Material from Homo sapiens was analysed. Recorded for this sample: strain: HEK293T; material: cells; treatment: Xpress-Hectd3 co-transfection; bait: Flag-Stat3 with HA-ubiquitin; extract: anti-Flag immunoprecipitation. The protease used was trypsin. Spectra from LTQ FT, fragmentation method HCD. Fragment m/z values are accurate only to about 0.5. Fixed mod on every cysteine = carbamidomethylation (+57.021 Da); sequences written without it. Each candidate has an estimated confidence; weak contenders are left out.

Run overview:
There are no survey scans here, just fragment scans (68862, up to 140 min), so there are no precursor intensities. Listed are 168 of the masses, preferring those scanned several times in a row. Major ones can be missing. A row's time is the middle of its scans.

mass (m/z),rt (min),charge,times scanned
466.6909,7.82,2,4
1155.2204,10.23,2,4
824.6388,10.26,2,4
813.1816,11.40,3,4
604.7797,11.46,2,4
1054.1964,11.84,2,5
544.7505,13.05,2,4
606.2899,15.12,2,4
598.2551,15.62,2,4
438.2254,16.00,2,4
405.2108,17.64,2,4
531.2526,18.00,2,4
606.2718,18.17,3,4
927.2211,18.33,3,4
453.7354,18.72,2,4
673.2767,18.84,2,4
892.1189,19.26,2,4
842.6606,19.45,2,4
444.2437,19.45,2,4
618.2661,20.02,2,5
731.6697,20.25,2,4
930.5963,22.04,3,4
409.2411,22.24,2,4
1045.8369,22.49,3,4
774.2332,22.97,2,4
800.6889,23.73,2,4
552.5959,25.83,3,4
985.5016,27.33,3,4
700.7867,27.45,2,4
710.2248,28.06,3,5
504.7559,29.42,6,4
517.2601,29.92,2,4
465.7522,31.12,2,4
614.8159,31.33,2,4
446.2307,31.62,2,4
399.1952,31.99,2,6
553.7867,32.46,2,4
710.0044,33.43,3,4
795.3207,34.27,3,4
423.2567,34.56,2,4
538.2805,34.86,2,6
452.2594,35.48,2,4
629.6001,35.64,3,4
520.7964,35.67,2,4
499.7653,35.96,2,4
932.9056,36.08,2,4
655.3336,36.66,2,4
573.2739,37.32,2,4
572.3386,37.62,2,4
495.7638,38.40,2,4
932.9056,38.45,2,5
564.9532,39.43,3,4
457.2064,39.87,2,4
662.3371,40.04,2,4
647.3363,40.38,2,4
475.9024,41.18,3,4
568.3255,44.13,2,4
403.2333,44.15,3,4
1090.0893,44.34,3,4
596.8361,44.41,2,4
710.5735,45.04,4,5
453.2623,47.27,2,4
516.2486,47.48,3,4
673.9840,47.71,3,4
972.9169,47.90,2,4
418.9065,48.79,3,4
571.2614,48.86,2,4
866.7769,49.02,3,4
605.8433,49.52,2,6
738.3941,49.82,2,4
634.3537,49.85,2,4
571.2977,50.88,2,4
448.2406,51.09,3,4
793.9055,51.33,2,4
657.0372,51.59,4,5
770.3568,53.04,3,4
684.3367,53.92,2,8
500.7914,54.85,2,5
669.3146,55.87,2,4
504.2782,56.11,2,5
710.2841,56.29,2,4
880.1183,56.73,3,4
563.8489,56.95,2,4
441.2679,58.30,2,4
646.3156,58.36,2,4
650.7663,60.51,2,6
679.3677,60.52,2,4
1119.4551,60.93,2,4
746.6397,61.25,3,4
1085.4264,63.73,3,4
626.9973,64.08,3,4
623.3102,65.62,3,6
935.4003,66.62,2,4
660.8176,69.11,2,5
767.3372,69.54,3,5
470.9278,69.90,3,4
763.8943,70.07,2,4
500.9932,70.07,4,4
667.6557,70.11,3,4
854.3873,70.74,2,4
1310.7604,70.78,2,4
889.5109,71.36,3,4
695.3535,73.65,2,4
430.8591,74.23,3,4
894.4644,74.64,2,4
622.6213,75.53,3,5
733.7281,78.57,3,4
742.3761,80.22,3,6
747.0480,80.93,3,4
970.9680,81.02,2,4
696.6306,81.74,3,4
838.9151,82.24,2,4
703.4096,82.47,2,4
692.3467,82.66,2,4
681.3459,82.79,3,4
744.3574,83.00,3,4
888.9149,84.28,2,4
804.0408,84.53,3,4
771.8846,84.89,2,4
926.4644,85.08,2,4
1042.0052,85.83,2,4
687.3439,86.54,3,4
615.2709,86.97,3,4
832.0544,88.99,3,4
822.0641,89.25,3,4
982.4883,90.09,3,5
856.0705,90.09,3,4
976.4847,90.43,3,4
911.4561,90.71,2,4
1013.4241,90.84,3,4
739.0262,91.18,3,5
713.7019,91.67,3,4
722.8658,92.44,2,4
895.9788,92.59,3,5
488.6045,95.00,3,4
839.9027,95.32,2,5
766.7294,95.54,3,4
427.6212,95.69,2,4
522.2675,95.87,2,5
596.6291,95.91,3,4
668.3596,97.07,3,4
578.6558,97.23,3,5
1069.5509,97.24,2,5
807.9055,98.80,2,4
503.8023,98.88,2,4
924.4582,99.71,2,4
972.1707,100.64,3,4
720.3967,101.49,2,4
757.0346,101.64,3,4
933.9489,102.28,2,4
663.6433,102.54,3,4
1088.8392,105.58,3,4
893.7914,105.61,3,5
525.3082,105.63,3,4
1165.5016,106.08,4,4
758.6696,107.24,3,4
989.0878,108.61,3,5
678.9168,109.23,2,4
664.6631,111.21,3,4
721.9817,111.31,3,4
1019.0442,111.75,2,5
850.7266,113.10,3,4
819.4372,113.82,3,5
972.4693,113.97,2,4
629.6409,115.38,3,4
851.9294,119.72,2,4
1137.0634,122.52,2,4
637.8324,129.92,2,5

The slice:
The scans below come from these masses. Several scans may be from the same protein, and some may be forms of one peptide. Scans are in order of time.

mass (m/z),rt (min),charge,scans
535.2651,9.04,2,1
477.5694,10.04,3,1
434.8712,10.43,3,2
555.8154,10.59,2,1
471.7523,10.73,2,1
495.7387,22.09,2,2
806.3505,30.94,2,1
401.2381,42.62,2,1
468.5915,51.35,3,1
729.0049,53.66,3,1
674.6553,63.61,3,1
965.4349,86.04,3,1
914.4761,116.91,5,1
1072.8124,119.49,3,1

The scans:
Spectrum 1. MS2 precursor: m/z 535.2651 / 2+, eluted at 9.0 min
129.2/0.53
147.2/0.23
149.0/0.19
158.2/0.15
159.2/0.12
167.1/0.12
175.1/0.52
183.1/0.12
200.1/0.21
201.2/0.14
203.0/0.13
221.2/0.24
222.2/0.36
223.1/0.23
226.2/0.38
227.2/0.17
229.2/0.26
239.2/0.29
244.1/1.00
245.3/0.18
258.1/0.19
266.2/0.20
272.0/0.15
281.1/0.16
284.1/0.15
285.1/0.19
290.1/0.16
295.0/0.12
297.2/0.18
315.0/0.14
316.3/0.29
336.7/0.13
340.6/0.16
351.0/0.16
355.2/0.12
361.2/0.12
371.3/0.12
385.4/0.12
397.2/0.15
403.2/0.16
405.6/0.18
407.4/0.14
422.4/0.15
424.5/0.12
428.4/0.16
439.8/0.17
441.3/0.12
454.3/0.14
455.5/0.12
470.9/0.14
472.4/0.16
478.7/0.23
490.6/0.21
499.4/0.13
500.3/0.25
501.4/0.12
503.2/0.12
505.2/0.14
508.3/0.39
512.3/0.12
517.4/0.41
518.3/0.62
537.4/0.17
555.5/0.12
Peaks accounted for: 147.2 -> y1 +K, 454.3 -> y4 +PLP, 129.2 -> y1-H2O, 284.1 -> b3-NH3, 397.2 -> b4-H2O, 226.2 -> y2-H2O or b2-H2O, 244.1 -> b2 or y2
Proposed sequence: ENGNNSPLPK [95%]

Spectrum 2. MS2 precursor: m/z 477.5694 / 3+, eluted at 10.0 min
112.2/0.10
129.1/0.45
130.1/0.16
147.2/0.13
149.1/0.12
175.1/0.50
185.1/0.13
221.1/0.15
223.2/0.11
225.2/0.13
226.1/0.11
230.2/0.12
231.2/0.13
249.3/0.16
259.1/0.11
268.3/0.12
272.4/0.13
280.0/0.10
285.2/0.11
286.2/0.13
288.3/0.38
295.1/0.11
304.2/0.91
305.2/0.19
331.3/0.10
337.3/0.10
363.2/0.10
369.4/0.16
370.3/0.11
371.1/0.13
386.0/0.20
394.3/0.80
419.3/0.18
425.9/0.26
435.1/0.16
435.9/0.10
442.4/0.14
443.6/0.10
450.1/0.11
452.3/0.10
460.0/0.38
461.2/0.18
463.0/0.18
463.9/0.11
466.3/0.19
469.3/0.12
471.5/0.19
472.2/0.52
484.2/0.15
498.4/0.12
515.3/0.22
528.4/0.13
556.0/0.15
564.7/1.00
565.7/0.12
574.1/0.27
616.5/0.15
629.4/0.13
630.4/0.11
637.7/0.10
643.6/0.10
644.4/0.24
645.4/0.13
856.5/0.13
Peaks accounted for: 175.1 -> y1 +R, 304.2 -> y2 +E, 419.3 -> y3 +D, 288.3 -> y4²⁺ +R, 394.3 -> y6²⁺ +PD, 574.1 -> y9²⁺ +TEE, 285.2 -> b2 +KR, 515.3 -> b4 +TE, 644.4 -> b5 +E, 856.5 -> b7 +PD, 564.7 -> b9²⁺ +RD, 286.2 -> y2-H2O or b7³⁺
Proposed sequence: KRTEEPDRDER [99%]

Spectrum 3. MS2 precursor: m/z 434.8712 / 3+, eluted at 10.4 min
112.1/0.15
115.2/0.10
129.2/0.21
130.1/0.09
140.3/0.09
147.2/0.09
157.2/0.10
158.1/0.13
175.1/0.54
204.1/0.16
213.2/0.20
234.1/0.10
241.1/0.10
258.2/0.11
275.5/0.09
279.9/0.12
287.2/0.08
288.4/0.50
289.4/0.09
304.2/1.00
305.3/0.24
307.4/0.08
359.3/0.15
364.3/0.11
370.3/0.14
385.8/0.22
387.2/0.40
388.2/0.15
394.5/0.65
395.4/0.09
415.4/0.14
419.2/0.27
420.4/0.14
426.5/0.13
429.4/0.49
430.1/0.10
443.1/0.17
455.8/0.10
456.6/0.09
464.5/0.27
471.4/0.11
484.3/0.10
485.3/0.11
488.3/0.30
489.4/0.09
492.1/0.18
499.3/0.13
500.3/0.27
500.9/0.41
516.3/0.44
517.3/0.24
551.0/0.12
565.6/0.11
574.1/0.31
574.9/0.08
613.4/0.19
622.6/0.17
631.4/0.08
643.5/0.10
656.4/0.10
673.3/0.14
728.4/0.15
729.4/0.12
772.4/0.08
Against scan 2, this peptide measures about 128.09 Da lighter. The peaks in common include that scan's y1, y2, y3, y4²⁺, y6²⁺ and y9²⁺. Shifted by that mass, divided by the ion's charge: that scan's b4 to 387.2 (b3 here), b5 to 516.3 (b4 here), b7 to 728.4 (b6 here), b9²⁺ to 500.3 (b8²⁺ here).
Peaks accounted for: 175.1 -> y1 +R, 304.2 -> y2 +E, 419.2 -> y3 +D, 288.4 -> y4²⁺ +R, 394.5 -> y6²⁺ +PD, 574.1 -> y9²⁺ +TEE, 258.2 -> b2 +RT, 387.2 -> b3 +E, 516.3 -> b4 +E, 613.4 -> b5 +P, 307.4 -> b5²⁺, 728.4 -> b6 +D, 500.3 -> b8²⁺ +RD, 157.2 -> y1-H2O, 129.2 -> a1, 359.3 -> a3, 488.3 -> a4
Proposed sequence: RTEEPDRDER [99%]

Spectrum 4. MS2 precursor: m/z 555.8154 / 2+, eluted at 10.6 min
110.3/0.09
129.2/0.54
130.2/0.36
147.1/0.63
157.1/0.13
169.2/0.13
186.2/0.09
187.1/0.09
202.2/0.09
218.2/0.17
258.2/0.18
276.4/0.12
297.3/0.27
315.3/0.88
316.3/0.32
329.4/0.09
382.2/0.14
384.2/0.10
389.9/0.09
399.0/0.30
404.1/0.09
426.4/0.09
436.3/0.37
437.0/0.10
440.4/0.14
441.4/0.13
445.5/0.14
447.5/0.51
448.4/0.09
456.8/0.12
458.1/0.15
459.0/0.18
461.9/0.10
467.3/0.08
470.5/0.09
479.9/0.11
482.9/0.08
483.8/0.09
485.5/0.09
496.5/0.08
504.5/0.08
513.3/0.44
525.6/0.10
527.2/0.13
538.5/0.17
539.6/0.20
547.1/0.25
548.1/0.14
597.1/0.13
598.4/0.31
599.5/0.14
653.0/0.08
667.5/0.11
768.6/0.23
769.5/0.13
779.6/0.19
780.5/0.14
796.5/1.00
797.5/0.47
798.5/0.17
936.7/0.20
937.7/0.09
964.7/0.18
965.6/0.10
Peaks accounted for: 147.1 -> y1 +K, 218.2 -> y2 +A, 315.3 -> y3 +P, 598.4 -> y6 +PGE, 384.2 -> b3 +RKV, 513.3 -> b4 +E, 667.5 -> b6 +PG, 796.5 -> b7 +E, 399.0 -> b7²⁺, 447.5 -> b8²⁺ +P, 964.7 -> b9 +A, 297.3 -> y3-H2O, 426.4 -> y4-H2O, 129.2 -> a1, 547.1 -> p-H2O²⁺, 599.5 -> y6 iso1, 797.5 -> b7 iso1, 965.6 -> b9 iso1
Proposed sequence: RKVEPGEPAK [99%]

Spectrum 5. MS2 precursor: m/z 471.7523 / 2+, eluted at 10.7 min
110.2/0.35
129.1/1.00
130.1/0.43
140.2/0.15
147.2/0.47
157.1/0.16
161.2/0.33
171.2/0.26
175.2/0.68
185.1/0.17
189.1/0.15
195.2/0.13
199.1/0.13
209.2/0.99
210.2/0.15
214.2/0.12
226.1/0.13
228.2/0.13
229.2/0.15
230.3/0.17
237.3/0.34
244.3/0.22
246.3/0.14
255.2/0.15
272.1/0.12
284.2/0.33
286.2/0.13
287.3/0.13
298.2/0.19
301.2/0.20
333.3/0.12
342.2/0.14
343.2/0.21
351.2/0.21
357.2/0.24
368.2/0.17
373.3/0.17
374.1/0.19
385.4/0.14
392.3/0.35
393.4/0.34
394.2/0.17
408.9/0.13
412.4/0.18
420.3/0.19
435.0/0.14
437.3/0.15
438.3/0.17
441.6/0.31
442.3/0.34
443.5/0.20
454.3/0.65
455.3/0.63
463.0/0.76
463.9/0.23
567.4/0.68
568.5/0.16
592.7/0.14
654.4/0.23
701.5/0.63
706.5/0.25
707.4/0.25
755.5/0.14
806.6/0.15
Peaks accounted for: 147.2 -> y1 +K, 392.3 -> y4 +SGT, 706.5 -> y7 +NSI, 237.3 -> b2 +HV, 351.2 -> b3 +N, 438.3 -> b4 +S, 129.1 -> y1-H2O, 230.3 -> y2-H2O, 287.3 -> y3-H2O, 333.3 -> b3-H2O, 420.3 -> b4-H2O, 209.2 -> a2, 463.0 -> p-H2O²⁺
Proposed sequence: HVNSISGTK [98%]

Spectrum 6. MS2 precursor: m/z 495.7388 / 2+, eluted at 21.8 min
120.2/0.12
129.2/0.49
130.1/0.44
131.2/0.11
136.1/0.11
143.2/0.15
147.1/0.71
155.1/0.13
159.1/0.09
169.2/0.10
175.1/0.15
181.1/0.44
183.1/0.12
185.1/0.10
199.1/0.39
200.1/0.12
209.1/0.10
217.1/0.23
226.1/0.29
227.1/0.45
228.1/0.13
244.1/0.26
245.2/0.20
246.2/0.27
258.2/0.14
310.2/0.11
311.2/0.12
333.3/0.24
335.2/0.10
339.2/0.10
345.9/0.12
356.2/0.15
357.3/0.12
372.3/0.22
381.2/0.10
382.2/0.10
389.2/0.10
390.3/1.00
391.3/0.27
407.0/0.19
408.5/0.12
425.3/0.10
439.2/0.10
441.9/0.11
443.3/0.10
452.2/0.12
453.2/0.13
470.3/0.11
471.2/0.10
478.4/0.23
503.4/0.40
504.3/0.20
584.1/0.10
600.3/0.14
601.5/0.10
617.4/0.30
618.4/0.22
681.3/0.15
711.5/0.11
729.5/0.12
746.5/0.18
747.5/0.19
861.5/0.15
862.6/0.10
Peaks accounted for: 147.1 -> y1 +K, 246.2 -> y2 +V, 333.3 -> y3 +S, 390.3 -> y4 +G, 503.4 -> y5 +L, 617.4 -> y6 +N, 746.5 -> y7 +E, 861.5 -> y8 +D, 245.2 -> b2 +ED, 129.2 -> y1-H2O, 372.3 -> y4-H2O, 227.1 -> b2-H2O, 356.2 -> b3-H2O, 470.3 -> b4-H2O, 217.1 -> a2, 391.3 -> y4 iso1, 862.6 -> y8 iso1
Proposed sequence: EDENLGSVK [99%]

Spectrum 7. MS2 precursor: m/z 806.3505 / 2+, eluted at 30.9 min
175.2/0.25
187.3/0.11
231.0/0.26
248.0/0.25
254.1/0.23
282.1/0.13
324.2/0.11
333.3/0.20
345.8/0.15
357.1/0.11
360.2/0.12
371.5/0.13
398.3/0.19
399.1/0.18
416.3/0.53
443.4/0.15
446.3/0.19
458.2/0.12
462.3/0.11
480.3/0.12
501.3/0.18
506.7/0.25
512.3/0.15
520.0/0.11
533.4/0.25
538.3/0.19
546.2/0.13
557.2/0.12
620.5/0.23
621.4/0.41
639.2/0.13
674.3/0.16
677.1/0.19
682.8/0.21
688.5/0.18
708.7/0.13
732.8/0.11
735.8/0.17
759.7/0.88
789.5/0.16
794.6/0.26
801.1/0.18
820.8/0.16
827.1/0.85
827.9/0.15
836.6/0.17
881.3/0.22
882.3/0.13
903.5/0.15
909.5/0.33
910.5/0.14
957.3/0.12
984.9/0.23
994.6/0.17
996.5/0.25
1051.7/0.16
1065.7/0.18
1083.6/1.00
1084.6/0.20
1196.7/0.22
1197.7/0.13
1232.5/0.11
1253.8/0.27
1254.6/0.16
Peaks accounted for: 333.3 -> y3 +GEK, 446.3 -> y4 +L, 533.4 -> y5 +S, 620.5 -> y6 +S, 794.6 -> y8 +SS, 909.5 -> y9 +D, 996.5 -> y10 +S, 1083.6 -> y11 +S, 1196.7 -> y12 +L, 1253.8 -> y13 +G, 231.0 -> b2 +DD, 416.3 -> b4 +QG, 512.3 -> b5-NH3, 501.3 -> a5, 910.5 -> y9 iso1, 1084.6 -> y11 iso1, 1197.7 -> y12 iso1, 1254.6 -> y13 iso1
Proposed sequence: DDQGLSSDSSSSLGEK [99%]

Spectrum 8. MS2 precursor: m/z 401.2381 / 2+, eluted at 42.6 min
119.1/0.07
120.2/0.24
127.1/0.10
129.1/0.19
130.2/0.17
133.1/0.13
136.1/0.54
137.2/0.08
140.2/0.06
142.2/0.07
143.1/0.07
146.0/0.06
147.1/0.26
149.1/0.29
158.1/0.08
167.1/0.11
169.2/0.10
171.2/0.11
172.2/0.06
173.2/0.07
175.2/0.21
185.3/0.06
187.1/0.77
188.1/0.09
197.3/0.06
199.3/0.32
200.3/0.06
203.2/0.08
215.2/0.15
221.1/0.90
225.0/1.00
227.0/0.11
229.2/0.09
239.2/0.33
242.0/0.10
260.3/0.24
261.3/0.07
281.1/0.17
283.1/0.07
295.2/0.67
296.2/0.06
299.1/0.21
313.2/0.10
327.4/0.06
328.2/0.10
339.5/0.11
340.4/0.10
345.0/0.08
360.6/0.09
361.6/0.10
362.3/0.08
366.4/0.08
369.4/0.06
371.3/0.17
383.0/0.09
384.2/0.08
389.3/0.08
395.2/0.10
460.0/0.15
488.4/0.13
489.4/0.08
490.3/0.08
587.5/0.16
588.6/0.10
Peaks accounted for: 147.1 -> y1 +K, 260.3 -> y2 +L, 389.3 -> y3 +E, 488.4 -> y4 +V, 587.5 -> y5 +V, 215.2 -> b2 +DV, 371.3 -> y3-H2O, 197.3 -> b2-H2O, 187.1 -> a2
Proposed sequence: DVVVELK [85%] / anything else [15%]

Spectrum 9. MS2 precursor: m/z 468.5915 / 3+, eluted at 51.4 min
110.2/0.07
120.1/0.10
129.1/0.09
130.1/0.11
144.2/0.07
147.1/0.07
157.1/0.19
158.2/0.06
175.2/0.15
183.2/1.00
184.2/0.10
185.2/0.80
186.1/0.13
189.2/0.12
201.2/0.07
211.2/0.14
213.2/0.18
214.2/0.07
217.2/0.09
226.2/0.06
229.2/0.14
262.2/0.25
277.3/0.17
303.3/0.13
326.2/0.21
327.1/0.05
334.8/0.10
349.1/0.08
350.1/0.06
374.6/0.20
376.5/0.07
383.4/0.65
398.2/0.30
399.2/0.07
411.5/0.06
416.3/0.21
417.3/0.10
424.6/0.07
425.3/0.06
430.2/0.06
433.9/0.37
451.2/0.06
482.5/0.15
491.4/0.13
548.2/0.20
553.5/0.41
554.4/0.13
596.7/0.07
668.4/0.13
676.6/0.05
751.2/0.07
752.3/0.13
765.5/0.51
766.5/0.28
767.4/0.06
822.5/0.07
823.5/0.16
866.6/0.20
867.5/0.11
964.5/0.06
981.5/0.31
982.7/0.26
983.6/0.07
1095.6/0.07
Peaks accounted for: 175.2 -> y1 +R, 303.3 -> y2 +Q, 416.3 -> y3 +L, 553.5 -> y4 +H, 277.3 -> y4²⁺, 668.4 -> y5 +N[Deamidated], 334.8 -> y5²⁺, 765.5 -> y6 +P, 383.4 -> y6²⁺, 866.6 -> y7 +T, 433.9 -> y7²⁺, 981.5 -> y8 +D, 491.4 -> y8²⁺, 548.2 -> y9²⁺ +I, 596.7 -> y10²⁺ +P, 213.2 -> b2 +LV, 157.1 -> y1-H2O, 964.5 -> y8-NH3, 185.2 -> a2, 398.2 -> y10³⁺ or y3-H2O, 110.2 -> immonium H, 554.4 -> y4 iso1, 766.5 -> y6 iso1, 867.5 -> y7 iso1
Proposed sequence: LVPIDTPN[Deamidated]HLQR [98%]

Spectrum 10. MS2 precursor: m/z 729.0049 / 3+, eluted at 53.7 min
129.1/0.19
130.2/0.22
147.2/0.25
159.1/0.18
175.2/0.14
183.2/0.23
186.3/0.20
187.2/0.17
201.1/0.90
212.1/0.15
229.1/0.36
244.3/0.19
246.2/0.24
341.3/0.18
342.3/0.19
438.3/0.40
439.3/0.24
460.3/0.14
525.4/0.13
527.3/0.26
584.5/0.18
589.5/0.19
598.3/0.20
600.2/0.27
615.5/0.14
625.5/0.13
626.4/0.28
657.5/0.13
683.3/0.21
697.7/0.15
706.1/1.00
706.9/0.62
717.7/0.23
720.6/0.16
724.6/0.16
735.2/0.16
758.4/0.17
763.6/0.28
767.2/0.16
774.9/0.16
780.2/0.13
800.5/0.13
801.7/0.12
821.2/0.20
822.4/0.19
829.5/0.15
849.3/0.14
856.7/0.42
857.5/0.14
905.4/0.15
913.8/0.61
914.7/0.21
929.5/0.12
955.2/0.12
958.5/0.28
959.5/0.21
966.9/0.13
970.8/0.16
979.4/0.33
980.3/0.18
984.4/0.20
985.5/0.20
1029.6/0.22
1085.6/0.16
Peaks accounted for: 147.2 -> y1 +K, 460.3 -> y4 +EAI, 589.5 -> y5 +E, 1085.6 -> y9, 600.2 -> y10²⁺ +L, 657.5 -> y11²⁺ +D, 706.1 -> y12²⁺ +P, 763.6 -> y13²⁺ +D, 821.2 -> y14²⁺ +D, 856.7 -> y15²⁺ +A, 913.8 -> y16²⁺ +N, 979.4 -> y17²⁺ +M, 229.1 -> b2 +EV, 129.1 -> y1-H2O, 201.1 -> a2
Proposed sequence: EVMNADDPDLQRPDEEAIK [99%]

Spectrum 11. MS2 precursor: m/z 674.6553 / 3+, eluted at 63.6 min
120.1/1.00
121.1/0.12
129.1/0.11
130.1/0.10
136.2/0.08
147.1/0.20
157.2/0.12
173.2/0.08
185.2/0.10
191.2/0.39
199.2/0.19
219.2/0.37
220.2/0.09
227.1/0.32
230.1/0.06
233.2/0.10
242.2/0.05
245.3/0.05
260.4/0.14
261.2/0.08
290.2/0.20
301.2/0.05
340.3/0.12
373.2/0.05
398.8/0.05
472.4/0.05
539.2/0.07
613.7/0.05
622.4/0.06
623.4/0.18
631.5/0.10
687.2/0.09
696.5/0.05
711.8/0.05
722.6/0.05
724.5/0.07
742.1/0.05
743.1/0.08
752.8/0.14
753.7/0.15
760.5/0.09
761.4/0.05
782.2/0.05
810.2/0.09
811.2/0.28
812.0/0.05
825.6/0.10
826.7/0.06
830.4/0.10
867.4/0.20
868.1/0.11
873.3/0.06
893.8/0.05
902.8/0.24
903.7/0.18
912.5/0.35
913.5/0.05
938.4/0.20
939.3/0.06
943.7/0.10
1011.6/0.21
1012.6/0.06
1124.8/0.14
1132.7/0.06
Peaks accounted for: 147.1 -> y1 +K, 260.4 -> y2 +I, 373.2 -> y3 +I, 760.5 -> y6 +EEE, 1132.7 -> y9 +EDK, 752.8 -> y12²⁺ +NEE, 902.8 -> y15²⁺ +ALD, 219.2 -> b2 +FA, 290.2 -> b3 +A, 825.6 -> b14²⁺, 129.1 -> y1-H2O, 242.2 -> y2-H2O, 622.4 -> y10-H2O²⁺, 191.2 -> a2, 631.5 -> y5 or y10²⁺, 938.4 -> b16²⁺ or y16²⁺, 120.1 -> immonium F
Proposed sequence: FAALDNEEEDKEEEIIK [99%]

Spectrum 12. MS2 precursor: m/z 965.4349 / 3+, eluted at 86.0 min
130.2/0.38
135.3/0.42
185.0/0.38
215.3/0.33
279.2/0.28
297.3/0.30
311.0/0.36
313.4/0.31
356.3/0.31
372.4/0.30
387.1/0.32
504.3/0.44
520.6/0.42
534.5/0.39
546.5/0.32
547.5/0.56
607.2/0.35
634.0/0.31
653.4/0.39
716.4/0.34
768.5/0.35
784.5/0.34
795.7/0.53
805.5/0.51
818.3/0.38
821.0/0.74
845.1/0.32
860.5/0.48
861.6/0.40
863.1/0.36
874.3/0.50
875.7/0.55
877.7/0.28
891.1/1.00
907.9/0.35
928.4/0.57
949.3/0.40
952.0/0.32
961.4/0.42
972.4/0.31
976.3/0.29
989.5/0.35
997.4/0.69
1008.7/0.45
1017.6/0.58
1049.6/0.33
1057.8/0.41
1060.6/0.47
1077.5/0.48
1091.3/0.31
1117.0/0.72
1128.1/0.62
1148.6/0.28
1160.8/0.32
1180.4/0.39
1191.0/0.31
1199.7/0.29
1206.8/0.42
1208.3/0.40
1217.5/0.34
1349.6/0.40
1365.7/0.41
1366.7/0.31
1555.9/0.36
Peaks accounted for: none made
Proposed sequence: no peptide assigned

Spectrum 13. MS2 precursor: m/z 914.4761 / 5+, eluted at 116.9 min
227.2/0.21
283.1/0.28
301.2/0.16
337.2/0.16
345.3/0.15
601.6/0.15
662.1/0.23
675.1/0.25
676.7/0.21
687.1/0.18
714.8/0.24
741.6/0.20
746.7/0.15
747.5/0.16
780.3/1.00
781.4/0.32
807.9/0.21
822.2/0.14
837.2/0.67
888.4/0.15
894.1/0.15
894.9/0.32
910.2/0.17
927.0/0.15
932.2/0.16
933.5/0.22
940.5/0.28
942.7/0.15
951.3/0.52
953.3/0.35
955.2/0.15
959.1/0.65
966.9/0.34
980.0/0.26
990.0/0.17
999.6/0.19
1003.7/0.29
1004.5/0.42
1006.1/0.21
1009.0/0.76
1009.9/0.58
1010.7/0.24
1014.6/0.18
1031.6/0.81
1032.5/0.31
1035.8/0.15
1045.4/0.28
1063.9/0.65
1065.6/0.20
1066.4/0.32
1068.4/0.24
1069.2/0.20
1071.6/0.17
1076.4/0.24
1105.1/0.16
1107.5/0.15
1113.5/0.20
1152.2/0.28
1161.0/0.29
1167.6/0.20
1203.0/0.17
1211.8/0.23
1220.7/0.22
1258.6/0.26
Peaks accounted for: none made
Proposed sequence: unknown

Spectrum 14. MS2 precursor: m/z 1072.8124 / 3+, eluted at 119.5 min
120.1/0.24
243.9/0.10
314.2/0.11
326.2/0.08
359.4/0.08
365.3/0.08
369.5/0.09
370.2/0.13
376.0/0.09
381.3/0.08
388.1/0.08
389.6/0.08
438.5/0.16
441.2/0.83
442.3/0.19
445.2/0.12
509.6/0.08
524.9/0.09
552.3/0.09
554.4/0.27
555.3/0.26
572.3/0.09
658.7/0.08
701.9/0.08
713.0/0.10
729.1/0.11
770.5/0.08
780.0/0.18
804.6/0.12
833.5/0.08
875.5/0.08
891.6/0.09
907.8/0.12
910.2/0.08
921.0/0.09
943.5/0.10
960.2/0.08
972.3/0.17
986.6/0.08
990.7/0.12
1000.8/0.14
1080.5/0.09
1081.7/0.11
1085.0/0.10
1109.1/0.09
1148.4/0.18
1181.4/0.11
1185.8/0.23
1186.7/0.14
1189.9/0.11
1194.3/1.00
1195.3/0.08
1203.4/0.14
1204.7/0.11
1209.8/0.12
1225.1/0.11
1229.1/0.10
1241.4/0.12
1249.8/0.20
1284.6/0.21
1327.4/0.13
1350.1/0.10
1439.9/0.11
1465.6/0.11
Peaks accounted for: none made
Proposed sequence: none found

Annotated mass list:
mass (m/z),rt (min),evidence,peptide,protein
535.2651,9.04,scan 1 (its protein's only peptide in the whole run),ENGNNSPLPK,FAM117B (rests on one peptide)
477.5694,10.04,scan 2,KRTEEPDRDER,LUC7L3
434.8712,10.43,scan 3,RTEEPDRDER,LUC7L3
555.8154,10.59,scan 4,RKVEPGEPAK,C1orf52
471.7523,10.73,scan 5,HVNSISGTK,APC
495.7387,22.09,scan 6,EDENLGSVK,HECTD3
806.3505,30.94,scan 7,DDQGLSSDSSSSLGEK,GCFC2
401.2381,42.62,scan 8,DVVVELK,-
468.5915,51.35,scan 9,LVPIDTPN[Deamidated]HLQR,HECTD3
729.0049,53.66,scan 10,EVMNADDPDLQRPDEEAIK,SNW1
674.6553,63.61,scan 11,FAALDNEEEDKEEEIIK,ABCF1
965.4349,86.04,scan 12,unknown,-
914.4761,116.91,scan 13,unknown,-
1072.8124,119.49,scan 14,unknown,-

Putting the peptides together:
- Scans 2 and 3: 2 peptides of Luc7-like protein 3 (LUC7L3, O95232). These scans cover residues 236-246 of its 432 residues.
- Scans 6 and 9: 2 peptides of E3 ubiquitin-protein ligase HECTD3 (HECTD3, Q5T447). These scans cover residues 152-163 and 233-241 of its 861 residues.